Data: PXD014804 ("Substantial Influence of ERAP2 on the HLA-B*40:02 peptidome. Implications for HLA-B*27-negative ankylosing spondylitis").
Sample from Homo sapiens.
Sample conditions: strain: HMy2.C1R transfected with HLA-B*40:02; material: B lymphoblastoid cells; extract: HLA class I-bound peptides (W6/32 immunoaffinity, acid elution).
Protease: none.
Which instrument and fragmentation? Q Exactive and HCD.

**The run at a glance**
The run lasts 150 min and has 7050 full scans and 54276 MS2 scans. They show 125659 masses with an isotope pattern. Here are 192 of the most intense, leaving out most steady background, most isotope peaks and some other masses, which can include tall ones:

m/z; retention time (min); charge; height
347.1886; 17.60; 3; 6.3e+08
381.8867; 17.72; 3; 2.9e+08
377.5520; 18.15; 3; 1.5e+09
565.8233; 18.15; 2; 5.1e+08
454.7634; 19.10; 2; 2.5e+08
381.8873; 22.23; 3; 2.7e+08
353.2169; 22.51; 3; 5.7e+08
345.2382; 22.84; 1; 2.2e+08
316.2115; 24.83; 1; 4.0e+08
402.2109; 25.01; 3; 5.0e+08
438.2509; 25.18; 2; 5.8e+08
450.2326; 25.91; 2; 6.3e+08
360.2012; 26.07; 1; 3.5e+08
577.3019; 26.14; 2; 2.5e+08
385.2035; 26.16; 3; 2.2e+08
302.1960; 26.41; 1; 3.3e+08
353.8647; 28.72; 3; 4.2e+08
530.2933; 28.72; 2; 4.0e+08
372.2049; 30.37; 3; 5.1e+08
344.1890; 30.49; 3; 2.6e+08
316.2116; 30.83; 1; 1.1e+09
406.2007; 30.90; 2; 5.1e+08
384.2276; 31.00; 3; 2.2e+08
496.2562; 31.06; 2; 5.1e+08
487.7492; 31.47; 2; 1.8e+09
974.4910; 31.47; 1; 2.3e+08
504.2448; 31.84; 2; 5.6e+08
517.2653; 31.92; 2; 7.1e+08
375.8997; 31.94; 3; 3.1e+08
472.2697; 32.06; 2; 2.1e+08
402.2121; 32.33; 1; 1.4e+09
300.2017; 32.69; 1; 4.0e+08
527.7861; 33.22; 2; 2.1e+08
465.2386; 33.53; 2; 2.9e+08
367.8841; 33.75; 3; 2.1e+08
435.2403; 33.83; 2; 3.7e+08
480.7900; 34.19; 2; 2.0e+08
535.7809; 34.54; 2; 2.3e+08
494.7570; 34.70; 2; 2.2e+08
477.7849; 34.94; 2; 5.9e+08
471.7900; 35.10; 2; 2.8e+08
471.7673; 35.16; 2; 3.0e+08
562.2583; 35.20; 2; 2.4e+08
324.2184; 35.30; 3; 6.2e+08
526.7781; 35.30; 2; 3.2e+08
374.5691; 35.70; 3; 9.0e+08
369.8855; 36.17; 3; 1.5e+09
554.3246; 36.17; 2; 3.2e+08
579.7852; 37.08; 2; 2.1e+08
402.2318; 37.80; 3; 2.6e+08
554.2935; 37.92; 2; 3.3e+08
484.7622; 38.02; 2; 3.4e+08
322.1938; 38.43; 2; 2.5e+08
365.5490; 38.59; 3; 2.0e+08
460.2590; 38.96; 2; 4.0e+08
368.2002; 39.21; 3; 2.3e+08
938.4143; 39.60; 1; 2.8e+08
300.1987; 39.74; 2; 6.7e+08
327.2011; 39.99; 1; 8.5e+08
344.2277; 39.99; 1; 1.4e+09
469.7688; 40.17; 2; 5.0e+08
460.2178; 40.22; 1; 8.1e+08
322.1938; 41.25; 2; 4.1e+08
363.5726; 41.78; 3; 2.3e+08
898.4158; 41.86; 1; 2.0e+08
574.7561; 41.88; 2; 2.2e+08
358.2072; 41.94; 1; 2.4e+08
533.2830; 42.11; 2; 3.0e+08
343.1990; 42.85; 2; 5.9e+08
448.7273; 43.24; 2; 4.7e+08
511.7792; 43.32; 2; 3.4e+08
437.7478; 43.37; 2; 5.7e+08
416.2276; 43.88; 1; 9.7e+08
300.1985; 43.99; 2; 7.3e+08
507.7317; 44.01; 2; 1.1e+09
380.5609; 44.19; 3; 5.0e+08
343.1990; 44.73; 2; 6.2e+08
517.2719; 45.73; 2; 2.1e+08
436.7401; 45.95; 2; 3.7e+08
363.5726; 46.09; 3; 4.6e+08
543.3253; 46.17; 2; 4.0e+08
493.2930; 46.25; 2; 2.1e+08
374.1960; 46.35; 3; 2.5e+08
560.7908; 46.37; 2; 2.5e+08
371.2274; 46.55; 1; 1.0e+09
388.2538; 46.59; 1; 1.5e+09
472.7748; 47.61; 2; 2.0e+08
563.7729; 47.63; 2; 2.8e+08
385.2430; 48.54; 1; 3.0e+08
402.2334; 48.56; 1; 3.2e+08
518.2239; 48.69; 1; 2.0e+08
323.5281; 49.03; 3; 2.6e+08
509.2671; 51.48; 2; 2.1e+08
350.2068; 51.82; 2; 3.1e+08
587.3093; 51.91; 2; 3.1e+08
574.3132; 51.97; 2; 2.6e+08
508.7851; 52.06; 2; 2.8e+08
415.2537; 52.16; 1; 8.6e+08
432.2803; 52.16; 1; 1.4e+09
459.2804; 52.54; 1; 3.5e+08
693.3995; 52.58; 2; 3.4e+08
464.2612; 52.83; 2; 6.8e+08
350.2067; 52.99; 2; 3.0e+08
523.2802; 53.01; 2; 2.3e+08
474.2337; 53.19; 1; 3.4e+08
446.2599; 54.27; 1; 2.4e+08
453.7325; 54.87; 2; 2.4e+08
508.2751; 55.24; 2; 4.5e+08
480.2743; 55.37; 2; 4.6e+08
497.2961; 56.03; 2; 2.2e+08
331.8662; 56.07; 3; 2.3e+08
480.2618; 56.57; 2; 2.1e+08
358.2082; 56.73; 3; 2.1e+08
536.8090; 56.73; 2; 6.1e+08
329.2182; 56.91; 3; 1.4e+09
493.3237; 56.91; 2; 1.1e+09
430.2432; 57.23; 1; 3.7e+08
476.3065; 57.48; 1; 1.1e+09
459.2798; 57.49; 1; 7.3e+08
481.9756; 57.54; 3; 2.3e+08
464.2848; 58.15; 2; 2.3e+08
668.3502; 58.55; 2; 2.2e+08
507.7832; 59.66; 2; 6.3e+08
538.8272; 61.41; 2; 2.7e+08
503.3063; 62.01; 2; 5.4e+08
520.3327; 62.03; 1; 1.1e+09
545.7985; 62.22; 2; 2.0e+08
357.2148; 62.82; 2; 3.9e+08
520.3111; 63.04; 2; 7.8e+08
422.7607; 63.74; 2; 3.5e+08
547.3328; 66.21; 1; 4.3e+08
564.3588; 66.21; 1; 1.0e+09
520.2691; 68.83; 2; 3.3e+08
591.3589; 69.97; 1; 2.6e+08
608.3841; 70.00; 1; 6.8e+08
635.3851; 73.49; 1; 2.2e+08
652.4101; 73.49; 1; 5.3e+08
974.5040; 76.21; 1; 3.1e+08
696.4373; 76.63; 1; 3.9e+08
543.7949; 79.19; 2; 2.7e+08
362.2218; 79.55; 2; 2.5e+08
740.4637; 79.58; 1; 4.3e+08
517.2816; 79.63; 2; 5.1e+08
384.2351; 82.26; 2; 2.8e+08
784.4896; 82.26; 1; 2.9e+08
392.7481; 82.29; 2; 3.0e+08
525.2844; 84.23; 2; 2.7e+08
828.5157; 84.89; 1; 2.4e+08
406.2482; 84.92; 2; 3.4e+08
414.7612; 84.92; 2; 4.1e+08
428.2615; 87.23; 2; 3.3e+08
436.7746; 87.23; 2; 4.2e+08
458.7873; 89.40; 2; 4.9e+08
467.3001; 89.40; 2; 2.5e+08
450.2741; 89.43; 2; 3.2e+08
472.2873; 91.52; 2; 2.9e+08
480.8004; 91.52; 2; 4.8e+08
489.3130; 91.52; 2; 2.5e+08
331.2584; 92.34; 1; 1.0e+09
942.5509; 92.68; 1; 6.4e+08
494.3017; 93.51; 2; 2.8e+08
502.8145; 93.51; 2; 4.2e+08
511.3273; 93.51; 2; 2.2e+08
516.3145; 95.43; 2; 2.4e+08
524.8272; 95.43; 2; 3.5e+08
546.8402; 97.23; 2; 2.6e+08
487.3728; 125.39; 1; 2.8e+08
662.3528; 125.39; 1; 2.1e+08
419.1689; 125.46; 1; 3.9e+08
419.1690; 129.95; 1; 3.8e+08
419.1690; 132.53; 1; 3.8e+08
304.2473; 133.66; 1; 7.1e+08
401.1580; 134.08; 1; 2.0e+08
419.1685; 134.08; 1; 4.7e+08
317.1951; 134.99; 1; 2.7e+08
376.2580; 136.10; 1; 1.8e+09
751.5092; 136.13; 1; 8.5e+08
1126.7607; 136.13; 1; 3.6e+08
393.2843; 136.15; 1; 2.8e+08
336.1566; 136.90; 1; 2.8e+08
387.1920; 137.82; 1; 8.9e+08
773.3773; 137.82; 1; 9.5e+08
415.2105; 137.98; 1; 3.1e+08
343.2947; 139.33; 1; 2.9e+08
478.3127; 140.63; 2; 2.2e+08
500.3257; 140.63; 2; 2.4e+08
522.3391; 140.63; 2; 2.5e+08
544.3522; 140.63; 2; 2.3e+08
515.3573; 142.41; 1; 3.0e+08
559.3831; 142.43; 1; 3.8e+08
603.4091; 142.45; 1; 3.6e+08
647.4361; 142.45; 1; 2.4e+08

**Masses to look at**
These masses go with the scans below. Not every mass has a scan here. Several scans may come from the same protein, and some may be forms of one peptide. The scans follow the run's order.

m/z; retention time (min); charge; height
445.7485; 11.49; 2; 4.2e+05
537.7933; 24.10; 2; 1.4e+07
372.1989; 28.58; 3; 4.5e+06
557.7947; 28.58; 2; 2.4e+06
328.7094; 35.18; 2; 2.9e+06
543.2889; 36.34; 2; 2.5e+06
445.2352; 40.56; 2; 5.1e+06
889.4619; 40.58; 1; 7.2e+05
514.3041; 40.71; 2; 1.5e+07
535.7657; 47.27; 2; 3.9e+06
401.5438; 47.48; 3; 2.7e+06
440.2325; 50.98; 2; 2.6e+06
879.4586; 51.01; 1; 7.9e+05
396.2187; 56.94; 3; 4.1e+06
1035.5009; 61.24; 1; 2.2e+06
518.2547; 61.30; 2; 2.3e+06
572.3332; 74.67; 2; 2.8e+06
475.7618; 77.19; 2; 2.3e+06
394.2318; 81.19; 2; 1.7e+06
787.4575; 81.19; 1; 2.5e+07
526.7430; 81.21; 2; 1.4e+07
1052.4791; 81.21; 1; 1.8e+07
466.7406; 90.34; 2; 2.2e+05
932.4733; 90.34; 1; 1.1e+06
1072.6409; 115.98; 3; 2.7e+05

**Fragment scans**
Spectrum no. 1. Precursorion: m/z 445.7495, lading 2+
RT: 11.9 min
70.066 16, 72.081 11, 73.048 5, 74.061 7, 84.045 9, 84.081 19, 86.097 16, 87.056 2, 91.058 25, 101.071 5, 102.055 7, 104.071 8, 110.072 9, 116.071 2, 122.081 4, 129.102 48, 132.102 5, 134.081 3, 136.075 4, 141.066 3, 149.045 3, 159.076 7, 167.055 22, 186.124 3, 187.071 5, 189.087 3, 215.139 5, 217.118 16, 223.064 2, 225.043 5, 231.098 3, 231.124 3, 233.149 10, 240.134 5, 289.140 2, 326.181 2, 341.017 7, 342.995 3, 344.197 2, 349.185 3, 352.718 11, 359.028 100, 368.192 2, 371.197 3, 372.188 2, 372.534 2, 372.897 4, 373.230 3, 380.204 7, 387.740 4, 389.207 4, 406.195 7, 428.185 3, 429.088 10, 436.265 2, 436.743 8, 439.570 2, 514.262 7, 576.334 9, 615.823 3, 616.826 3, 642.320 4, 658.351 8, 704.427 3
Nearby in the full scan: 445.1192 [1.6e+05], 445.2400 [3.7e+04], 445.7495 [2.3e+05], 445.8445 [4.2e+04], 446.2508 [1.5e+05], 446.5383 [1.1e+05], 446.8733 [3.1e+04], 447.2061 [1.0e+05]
Rank 1: GEKGTGKTL, probability 0.99
Protein: Small ribosomal subunit protein mS29 (DAP3, P51398)
Annotated peaks: y1 (132.102), y2 (233.149), y6 (576.334), y7 (704.427), y7^2 (352.718), b2 (187.071), b4 (372.188), b7 (658.351), b8^2 (380.204), y2-H2O (215.139), b8-H2O^2 (371.197), a2 (159.076), precursor-H2O^2 (436.743), immonium T (74.061), immonium E-H2O (84.045), immonium K-NH3 (84.081), immonium L/I (86.097), immonium E (102.055)

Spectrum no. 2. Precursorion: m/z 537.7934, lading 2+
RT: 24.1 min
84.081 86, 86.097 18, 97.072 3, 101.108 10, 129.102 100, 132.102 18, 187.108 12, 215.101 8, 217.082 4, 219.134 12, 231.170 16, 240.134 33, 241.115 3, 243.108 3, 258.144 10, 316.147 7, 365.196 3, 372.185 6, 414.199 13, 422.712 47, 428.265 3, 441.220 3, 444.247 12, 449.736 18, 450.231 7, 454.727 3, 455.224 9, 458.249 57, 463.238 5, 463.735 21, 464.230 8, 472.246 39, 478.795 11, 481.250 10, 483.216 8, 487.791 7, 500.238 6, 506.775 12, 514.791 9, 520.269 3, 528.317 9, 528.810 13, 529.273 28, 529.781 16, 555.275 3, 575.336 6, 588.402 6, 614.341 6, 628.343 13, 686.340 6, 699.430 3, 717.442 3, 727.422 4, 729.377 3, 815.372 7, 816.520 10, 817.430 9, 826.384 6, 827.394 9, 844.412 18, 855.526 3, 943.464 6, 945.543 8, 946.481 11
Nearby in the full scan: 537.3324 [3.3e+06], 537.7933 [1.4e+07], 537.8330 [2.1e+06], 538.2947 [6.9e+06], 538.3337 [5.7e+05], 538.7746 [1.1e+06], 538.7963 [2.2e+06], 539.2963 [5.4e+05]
Rank 1: KENQKTDVL, probability 0.99
Protein: BCL-6 corepressor (BCOR, Q6W2J9)
Annotated peaks: y1 (132.102), y2 (231.170), y5 (575.336), y7 (817.430), y8 (946.481), b2 (258.144), b3 (372.185), b4 (500.238), b5 (628.343), b6 (729.377), b6^2 (365.196), b7 (844.412), b7^2 (422.712), b8^2 (472.246), b2-H2O (240.134), b2-NH3 (241.115), b4-NH3 (483.216), b7-NH3 (827.394), b7-NH3^2 (414.199), b8-H2O^2 (463.238), b8-NH3^2 (463.735), a1 (101.108), precursor-NH3^2 (529.273), int(DV-CO) (187.108), int(DV) (215.101), int(TD) (217.082), int(NQ) (243.108), int(TDV) (316.147), immonium K-NH3 (84.081), immonium L/I (86.097)

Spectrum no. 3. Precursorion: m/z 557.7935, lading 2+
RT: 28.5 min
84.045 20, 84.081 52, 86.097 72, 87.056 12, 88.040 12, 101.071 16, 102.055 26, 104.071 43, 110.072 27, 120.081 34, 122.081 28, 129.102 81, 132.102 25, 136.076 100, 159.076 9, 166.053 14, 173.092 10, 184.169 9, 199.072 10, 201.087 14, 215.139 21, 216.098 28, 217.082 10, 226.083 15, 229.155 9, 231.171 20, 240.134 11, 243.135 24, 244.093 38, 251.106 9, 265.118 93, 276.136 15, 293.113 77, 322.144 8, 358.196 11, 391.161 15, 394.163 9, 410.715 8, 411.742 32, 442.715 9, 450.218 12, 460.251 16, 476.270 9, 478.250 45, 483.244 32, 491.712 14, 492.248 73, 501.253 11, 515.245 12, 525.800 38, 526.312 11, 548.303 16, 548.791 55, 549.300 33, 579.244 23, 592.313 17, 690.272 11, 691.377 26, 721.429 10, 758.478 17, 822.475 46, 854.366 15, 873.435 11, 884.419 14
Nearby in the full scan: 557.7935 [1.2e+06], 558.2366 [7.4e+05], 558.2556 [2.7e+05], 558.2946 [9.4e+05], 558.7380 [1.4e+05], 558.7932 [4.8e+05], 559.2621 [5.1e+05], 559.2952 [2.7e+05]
Rank 1: YETSKM[+15.9949]KVL, probability 0.99
Protein: Melanoma-associated antigen D2 (MAGED2, Q9UNF1)
Annotated peaks: y1 (132.102), y2 (231.171), y6 (721.429), y7 (822.475), y7^2 (411.742), y8^2 (476.270), b2 (293.113), b3 (394.163), b7 (884.419), b7^2 (442.715), b8^2 (492.248), y7-CH4SO (758.478), b8-H2O^2 (483.244), a2 (265.118), precursor-CH4SO^2 (525.800), precursor-H2O^2 (548.791), int(KM[+15.9949]) (276.136), immonium E-H2O (84.045), immonium K-NH3 (84.081), immonium L/I (86.097), immonium E (102.055), immonium Y (136.076)

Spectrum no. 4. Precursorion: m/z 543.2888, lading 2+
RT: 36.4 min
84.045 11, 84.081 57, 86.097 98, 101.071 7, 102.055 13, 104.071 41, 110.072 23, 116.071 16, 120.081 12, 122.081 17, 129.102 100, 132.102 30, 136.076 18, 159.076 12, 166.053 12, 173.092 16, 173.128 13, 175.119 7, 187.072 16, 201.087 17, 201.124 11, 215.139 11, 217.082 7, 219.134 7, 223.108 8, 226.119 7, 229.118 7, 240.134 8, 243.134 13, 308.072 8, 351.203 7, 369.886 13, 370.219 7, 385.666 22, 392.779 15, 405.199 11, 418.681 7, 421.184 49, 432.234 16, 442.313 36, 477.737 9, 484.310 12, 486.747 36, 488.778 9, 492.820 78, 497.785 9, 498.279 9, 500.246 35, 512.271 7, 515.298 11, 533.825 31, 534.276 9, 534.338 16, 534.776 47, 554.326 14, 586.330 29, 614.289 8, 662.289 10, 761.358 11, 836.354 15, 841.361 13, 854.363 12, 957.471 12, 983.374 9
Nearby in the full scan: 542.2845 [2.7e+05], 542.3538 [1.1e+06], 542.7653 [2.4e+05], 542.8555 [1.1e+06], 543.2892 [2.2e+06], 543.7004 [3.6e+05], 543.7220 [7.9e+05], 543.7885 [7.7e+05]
Rank 1: KDTDKFKGF, probability 0.90
Protein: Eukaryotic translation initiation factor 4H (EIF4H, Q15056)
Annotated peaks: y2 (223.108), y3 (351.203), y8 (957.471), b7^2 (432.234), b2-H2O (226.119), precursor-H2O^2 (534.276), precursor-NH3^2 (534.776), immonium K-NH3 (84.081), immonium F (120.081)

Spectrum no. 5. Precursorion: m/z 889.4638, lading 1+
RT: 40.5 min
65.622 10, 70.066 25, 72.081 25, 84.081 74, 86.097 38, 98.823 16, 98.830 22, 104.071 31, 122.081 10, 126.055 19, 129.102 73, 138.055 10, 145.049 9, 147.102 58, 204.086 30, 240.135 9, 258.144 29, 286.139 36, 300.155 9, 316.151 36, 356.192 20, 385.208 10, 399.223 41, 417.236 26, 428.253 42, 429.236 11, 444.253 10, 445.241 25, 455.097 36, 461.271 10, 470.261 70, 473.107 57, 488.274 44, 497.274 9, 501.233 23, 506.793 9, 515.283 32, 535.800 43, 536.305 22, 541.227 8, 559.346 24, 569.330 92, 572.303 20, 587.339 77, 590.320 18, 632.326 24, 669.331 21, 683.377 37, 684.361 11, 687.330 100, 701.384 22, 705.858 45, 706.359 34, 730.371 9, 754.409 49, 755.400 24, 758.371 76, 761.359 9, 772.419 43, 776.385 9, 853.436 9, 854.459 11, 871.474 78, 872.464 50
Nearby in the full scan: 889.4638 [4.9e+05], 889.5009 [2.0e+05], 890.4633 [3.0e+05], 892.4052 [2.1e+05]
Rank 1: KEGLSGDAL, probability 0.99
Protein: SEC14-like protein 1 (SEC14L1, Q92503)
Annotated peaks: y7 (632.326), y8 (761.359), b2 (258.144), b4 (428.253), b5 (515.283), b6 (572.303), b7 (687.330), b8 (758.371), y3-H2O (300.155), b5-H2O (497.274), a8 (730.371), immonium K-NH3 (84.081), immonium L/I (86.097)

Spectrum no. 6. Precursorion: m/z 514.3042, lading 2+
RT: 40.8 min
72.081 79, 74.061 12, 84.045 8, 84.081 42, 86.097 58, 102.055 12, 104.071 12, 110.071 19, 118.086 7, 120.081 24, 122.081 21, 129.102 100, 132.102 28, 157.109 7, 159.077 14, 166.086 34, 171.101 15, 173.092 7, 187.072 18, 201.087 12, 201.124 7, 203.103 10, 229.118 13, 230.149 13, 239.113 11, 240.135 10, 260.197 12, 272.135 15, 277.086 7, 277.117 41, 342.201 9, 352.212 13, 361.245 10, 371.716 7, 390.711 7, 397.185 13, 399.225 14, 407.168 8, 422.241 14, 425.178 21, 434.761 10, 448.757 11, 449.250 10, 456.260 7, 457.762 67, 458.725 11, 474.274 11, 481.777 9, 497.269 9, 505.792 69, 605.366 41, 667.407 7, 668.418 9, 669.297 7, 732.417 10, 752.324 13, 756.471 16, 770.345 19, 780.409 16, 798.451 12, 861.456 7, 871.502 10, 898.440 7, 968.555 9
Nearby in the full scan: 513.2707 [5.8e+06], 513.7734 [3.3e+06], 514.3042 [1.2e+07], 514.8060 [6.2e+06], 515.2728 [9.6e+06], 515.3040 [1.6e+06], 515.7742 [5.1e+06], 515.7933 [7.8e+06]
Rank 1: RDLAARNVL, probability 0.70 or RDIAARNVL, probability 0.25
I/L variants: identical fragment masses.
Protein: Tyrosine-protein kinase JAK1 (JAK1, P23458) (or a close relative)
Annotated peaks under the best match: y1 (132.102), y7 (756.471), y8 (871.502), b2 (272.135), b4 (456.260), b6^2 (342.201), b7^2 (399.225), b8^2 (448.757), b7-NH3 (780.409), b7-NH3^2 (390.711), precursor-NH3^2 (505.792), immonium V (72.081), immonium L/I (86.097)
Further peaks fit a co-eluting peptide: GETHPFTKL (2+, m/z 515.27): b2 (187.072), y2 (260.197), y3 (361.245), b4 (425.178), y5 (605.366), b6 (669.297), b7 (770.345), b8 (898.440)

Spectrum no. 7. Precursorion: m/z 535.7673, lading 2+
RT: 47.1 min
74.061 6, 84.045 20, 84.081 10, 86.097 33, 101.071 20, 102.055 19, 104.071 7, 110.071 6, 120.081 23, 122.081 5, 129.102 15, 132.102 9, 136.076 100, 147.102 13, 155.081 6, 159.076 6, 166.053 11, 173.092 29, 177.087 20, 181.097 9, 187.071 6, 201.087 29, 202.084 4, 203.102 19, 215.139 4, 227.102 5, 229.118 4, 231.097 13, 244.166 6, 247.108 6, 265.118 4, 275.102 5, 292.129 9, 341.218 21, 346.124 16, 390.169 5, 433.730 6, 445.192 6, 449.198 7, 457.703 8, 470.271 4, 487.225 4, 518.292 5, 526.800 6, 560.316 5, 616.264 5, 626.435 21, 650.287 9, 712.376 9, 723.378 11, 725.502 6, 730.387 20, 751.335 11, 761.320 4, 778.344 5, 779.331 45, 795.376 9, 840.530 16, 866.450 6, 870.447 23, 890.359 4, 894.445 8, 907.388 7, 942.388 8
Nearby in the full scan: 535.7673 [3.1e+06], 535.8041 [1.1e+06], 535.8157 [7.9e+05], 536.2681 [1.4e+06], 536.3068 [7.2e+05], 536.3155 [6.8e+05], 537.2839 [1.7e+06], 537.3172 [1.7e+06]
Rank 1: AEFYRQVSA, probability 0.95
Protein: BCL-6 corepressor (BCOR, Q6W2J9)
Annotated peaks: y2 (177.087), y5 (560.316), y6 (723.378), y7 (870.447), b2 (201.087), b6 (795.376), b7 (894.445), y2-H2O (159.076), b5-NH3 (650.287), b6-NH3 (778.344), a2 (173.092), a7 (866.450), immonium E-H2O (84.045), immonium Q (101.071), immonium E (102.055), immonium F (120.081), immonium Y (136.076)
Further peaks fit a co-eluting peptide: TEDVPRKLL (2+, m/z 535.82): y1 (132.102), b2 (231.097), b3 (346.124), b4 (445.192), y5 (626.435), y6 (725.502), y7 (840.530)

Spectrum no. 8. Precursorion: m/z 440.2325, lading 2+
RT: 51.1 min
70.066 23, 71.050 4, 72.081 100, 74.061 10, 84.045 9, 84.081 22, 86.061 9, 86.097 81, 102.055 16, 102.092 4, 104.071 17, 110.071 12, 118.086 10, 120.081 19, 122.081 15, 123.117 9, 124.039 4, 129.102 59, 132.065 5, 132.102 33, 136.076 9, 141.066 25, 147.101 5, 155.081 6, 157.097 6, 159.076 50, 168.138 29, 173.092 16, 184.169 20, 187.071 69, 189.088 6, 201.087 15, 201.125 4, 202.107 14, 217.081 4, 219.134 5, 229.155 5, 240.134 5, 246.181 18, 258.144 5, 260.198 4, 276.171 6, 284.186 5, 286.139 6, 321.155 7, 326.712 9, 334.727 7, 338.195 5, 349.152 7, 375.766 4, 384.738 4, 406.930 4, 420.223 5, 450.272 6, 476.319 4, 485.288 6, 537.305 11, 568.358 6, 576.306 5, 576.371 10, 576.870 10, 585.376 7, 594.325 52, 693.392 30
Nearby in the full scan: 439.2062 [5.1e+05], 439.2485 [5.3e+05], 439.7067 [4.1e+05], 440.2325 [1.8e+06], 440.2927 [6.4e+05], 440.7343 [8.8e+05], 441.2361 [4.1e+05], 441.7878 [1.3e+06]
Rank 1: GEVGSGFKV, probability 0.99
Protein: Very long-chain specific acyl-CoA dehydrogenase, mitochondrial (ACADVL, P49748)
Annotated peaks: y1 (118.086), y2 (246.181), y4 (450.272), y5 (537.305), y6 (594.325), y7 (693.392), b2 (187.071), b3 (286.139), y2-NH3 (229.155), y7-H2O^2 (338.195), a2 (159.076), a3 (258.144), int(GSGF) (349.152), int(SGFK) (420.223), immonium V (72.081), immonium E-H2O (84.045), immonium K-NH3 (84.081), immonium E (102.055), immonium F (120.081)

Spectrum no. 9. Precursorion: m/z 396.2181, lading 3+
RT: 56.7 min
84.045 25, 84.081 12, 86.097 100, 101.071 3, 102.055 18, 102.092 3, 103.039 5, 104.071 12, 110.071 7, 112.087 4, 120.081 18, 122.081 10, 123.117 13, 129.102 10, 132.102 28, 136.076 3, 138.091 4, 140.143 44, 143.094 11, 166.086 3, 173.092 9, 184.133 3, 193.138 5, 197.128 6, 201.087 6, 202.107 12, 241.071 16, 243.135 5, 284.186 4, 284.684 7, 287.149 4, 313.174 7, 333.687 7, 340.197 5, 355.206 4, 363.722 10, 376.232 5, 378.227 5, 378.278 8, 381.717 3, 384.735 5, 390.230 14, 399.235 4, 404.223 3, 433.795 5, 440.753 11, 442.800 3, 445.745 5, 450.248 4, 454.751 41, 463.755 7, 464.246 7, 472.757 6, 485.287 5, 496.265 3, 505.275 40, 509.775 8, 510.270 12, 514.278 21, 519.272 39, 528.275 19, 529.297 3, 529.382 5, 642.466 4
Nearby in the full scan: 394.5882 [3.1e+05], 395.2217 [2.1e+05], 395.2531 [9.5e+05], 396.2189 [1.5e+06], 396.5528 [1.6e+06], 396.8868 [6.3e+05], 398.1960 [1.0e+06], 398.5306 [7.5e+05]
Rank 1: none found

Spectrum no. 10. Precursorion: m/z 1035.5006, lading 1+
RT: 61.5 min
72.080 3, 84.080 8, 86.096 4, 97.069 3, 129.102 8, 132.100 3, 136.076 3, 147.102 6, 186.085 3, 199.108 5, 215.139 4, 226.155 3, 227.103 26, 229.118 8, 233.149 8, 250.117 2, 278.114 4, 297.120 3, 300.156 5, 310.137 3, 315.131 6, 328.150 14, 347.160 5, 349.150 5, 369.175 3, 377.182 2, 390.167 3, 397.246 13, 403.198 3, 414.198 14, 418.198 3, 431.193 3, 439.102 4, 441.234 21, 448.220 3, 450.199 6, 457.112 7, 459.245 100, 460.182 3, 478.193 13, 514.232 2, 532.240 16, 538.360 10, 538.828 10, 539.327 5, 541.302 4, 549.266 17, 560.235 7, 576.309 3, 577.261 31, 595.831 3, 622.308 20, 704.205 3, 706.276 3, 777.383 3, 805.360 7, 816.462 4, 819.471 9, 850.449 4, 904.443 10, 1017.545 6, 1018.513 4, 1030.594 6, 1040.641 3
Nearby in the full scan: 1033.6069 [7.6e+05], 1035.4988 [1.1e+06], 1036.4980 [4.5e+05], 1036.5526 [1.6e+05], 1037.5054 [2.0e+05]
Rank 1: VEANYPETL, probability 0.99
Protein: SEC14-like protein 1 (SEC14L1, Q92503)
Annotated peaks: y1 (132.100), y2 (233.149), y4 (459.245), y5 (622.308), b2 (229.118), b3 (300.156), b4 (414.198), b5 (577.261), y2-H2O (215.139), y4-H2O (441.234), b5-NH3 (560.235), a5 (549.266), int(PE-CO) (199.108), int(PE) (227.103), int(NY-CO) (250.117), int(NY) (278.114), int(EAN-H2O) (297.120), int(PET-H2O) (310.137), int(EAN) (315.131), int(PET) (328.150), int(ANY) (349.150), int(YPE) (390.167), int(EANY) (478.193), immonium V (72.080), immonium L/I (86.096), immonium Y (136.076)

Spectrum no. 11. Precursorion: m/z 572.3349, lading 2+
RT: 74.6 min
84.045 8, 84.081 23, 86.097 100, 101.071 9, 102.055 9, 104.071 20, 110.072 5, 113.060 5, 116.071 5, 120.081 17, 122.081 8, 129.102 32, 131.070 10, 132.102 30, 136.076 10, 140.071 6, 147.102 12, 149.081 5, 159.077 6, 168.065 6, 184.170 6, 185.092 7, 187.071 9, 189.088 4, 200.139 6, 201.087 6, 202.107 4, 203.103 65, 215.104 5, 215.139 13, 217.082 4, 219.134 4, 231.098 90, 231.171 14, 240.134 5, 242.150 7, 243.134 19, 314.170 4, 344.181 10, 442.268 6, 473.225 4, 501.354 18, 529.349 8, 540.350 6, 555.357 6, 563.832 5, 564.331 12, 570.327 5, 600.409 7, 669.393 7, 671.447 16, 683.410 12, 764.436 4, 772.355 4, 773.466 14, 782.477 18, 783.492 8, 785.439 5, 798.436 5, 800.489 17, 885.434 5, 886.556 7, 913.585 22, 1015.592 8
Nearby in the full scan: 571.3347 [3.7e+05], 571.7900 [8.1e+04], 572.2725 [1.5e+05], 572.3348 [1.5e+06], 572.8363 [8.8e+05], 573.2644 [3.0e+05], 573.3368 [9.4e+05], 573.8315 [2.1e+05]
Rank 1: TELEAKLQVL, probability 0.99
Protein: Cytohesin-interacting protein (CYTIP, O60759)
Annotated peaks: y1 (132.102), y2 (231.171), y5 (600.409), y6 (671.447), y7 (800.489), b2 (231.098), b3 (344.181), b4 (473.225), b7 (785.439), y7-H2O (782.477), a2 (203.103), int(AK) (200.139), int(EA) (201.087), int(EL-CO) (215.139), int(LQ) (242.150), int(EL) (243.134), int(LEA) (314.170), int(LEAK) (442.268), immonium E-H2O (84.045), immonium K-NH3 (84.081), immonium L/I (86.097), immonium Q (101.071), immonium E (102.055)

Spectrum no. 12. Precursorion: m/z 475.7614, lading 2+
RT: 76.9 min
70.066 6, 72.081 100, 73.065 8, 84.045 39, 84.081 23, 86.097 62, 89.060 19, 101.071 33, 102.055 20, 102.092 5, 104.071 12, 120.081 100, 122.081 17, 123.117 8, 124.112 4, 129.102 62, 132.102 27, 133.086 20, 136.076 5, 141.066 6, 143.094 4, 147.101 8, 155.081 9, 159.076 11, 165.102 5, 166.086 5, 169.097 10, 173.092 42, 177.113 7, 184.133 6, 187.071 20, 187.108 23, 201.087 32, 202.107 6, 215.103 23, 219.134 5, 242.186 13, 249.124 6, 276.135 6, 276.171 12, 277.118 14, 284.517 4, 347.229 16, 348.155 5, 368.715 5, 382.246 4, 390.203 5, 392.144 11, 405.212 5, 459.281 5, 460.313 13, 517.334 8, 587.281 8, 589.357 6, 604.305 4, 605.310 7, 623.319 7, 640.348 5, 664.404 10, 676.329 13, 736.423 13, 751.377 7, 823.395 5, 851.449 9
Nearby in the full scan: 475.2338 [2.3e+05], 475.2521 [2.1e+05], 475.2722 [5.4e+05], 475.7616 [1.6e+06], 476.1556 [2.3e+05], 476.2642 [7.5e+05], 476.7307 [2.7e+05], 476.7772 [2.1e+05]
Rank 1: VDFEIKSL, probability 0.99
Protein: Phospholipid scramblase 1 (PLSCR1, O15162)
Annotated peaks: y1 (132.102), y2 (219.134), y3 (347.229), y4 (460.313), y5 (589.357), y6 (736.423), y6^2 (368.715), y7 (851.449), b2 (215.103), a2 (187.108), int(IK) (242.186), int(FE-CO) (249.124), int(FE) (277.118), int(FEI) (390.203), int(DFE) (392.144), immonium V (72.081), immonium E-H2O (84.045), immonium K-NH3 (84.081), immonium L/I (86.097), immonium E (102.055), immonium F (120.081)

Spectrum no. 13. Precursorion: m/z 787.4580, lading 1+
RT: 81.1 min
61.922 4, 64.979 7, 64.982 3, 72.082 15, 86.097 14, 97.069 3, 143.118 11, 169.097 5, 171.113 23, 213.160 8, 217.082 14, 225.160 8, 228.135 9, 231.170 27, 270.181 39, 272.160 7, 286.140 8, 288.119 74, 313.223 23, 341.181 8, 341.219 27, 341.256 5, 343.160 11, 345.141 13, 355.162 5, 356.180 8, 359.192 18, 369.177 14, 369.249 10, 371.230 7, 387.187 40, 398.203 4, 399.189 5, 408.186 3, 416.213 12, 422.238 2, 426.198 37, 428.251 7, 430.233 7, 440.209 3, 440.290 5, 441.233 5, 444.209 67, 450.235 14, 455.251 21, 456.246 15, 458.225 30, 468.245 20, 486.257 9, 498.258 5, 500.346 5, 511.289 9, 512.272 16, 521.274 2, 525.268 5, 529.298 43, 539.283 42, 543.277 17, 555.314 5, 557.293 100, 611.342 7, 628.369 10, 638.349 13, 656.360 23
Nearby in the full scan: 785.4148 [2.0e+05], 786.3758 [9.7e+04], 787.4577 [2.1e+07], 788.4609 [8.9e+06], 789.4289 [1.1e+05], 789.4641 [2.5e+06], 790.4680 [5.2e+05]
Rank 1: TDAVGIVL, probability 0.99
Protein: Small ribosomal subunit protein mS29 (DAP3, P51398)
Annotated peaks: y2 (231.170), y5 (500.346), b2 (217.082), b3 (288.119), b4 (387.187), b5 (444.209), b6 (557.293), b7 (656.360), y2-H2O (213.160), b4-H2O (369.177), b5-H2O (426.198), b6-H2O (539.283), b7-H2O (638.349), a4 (359.192), a5 (416.213), a6 (529.298), a7 (628.369), int(AV-CO) (143.118), int(AV) (171.113), int(AVG) (228.135), int(VGI) (270.181), int(DAV) (286.140), int(AVGI) (341.219), int(DAVG) (343.160), int(VGIV) (369.249), immonium V (72.082), immonium L/I (86.097)

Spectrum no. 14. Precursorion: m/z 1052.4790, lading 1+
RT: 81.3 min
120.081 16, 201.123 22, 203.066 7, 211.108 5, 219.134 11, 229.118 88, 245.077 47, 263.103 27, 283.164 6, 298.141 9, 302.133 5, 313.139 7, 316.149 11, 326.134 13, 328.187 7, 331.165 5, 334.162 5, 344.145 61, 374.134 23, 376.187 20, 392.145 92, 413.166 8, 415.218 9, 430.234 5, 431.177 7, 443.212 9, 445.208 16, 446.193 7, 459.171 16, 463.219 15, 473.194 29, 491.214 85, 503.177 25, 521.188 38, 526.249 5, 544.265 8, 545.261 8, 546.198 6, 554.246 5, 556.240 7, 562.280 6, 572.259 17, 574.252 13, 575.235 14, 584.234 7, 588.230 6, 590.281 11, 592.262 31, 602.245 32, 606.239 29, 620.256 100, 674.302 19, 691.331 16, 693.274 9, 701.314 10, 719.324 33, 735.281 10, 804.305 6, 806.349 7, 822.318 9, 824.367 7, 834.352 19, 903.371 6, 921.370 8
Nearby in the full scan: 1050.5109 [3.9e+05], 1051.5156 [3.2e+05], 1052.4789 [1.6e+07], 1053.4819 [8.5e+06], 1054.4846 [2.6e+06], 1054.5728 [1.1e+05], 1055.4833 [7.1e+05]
Rank 1: VEFDEVDSL, probability 0.99
Protein: Eukaryotic translation initiation factor 4H (EIF4H, Q15056)
Annotated peaks: y2 (219.134), y3 (334.162), y7 (824.367), b2 (229.118), b3 (376.187), b4 (491.214), b5 (620.256), b6 (719.324), b7 (834.352), y3-H2O (316.149), y4-H2O (415.218), y5-H2O (544.265), b5-H2O (602.245), b6-H2O (701.314), b8-H2O (903.371), a2 (201.123), a4 (463.219), a5 (592.262), a6 (691.331), int(DS) (203.066), int(DE) (245.077), int(FD) (263.103), int(VDS) (302.133), int(DEV-H2O) (326.134), int(DEV) (344.145), int(EFD-H2O) (374.134), int(EFD) (392.145), int(EVDS) (431.177), int(DEVD) (459.171), int(EFDE) (521.188), immonium F (120.081)

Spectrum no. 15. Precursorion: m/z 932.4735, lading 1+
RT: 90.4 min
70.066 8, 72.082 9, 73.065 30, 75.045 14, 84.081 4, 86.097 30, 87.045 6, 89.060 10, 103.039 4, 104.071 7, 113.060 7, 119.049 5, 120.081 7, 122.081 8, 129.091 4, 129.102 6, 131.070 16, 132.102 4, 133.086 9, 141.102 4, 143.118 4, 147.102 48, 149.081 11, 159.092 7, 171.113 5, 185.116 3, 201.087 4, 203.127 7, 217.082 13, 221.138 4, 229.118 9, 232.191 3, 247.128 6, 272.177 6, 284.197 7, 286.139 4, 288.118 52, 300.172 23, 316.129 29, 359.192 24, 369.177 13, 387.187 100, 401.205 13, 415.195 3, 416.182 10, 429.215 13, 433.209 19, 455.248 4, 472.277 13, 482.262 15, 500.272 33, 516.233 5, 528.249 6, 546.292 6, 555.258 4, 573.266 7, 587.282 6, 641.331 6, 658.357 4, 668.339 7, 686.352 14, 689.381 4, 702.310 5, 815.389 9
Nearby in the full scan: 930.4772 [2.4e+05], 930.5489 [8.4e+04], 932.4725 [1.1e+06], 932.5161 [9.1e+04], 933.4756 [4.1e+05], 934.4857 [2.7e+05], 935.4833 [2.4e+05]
Rank 1: SEAVIWEV, probability 0.95
Protein: Melanoma-associated antigen D2 (MAGED2, Q9UNF1) (or a close relative)
Annotated peaks: y2 (247.128), y3 (433.209), y4 (546.292), b2 (217.082), b3 (288.118), b4 (387.187), b5 (500.272), b6 (686.352), b7 (815.389), y2-H2O (229.118), y3-H2O (415.195), b4-H2O (369.177), b5-H2O (482.262), b6-H2O (668.339), a4 (359.192), a5 (472.277), a6 (658.357), int(AV-CO) (143.118), int(AV) (171.113), int(EA) (201.087), int(IW-CO) (272.177), int(AVI) (284.197), int(IW) (300.172), int(WE) (316.129), int(IWE) (429.215), immonium V (72.082), immonium L/I (86.097), immonium W (159.092)

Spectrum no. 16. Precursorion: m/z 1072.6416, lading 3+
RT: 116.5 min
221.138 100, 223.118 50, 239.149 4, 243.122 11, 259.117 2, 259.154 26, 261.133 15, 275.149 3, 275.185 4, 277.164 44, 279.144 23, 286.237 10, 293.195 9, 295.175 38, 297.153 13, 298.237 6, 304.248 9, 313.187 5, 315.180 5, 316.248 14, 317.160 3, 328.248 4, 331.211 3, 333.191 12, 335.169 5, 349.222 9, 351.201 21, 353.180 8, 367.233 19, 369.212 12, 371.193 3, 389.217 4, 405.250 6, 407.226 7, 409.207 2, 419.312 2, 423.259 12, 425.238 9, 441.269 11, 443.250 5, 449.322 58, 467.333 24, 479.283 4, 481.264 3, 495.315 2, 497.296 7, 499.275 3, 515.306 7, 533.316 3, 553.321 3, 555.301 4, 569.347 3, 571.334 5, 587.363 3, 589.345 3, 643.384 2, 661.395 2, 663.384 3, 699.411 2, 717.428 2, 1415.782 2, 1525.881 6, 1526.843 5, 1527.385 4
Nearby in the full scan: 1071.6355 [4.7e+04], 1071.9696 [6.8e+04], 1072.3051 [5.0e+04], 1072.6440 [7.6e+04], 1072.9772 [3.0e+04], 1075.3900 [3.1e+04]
Rank 1: not identified

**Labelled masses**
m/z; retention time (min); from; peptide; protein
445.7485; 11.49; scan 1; GEKGTGKTL; DAP3
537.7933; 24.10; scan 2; KENQKTDVL; BCOR
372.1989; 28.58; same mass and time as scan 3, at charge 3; YETSKM[+15.9949]KVL; MAGED2
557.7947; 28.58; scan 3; YETSKM[+15.9949]KVL; MAGED2
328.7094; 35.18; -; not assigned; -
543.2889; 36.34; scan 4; KDTDKFKGF; EIF4H
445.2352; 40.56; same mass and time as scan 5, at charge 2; KEGLSGDAL; SEC14L1
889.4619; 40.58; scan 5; KEGLSGDAL; SEC14L1
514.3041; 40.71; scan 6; RDLAARNVL (I or L uncertain); JAK1 (or a close relative)
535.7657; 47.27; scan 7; AEFYRQVSA; BCOR
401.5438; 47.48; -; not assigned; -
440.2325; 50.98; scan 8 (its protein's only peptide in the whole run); GEVGSGFKV; ACADVL (rests on one peptide)
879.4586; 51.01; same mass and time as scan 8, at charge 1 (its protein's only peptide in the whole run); GEVGSGFKV; ACADVL (rests on one peptide)
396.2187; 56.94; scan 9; not assigned; -
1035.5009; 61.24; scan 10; VEANYPETL; SEC14L1
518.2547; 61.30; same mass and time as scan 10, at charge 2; VEANYPETL; SEC14L1
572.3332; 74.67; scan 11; TELEAKLQVL; CYTIP
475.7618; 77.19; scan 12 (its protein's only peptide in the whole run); VDFEIKSL; PLSCR1 (rests on one peptide)
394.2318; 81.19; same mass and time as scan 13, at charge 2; TDAVGIVL; DAP3
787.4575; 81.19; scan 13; TDAVGIVL; DAP3
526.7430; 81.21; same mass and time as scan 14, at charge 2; VEFDEVDSL; EIF4H
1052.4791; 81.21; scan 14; VEFDEVDSL; EIF4H
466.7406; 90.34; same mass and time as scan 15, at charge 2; SEAVIWEV; MAGED2 (or a close relative)
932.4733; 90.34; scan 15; SEAVIWEV; MAGED2 (or a close relative)
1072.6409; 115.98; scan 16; not assigned; -

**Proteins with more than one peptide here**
- Scans 1 and 13: 2 peptides of Small ribosomal subunit protein mS29 (DAP3, P51398). These scans cover residues 128-136 and 237-244 of its 398 residues.
- Scans 2 and 7: 2 peptides of BCL-6 corepressor (BCOR, Q6W2J9). These scans cover residues 1325-1333 and 1695-1703 of its 1755 residues.
- Scans 3 and 15: 2 peptides of Melanoma-associated antigen D2 (MAGED2, Q9UNF1). These scans cover residues 387-394 and 449-457 of its 606 residues. 1 of the peptides could also come from a close relative.
- Scans 4 and 14: 2 peptides of Eukaryotic translation initiation factor 4H (EIF4H, Q15056). These scans cover residues 76-84 and 87-95 of its 248 residues.
- Scans 5 and 10: 2 peptides of SEC14-like protein 1 (SEC14L1, Q92503). These scans cover residues 214-222 and 421-429 of its 715 residues.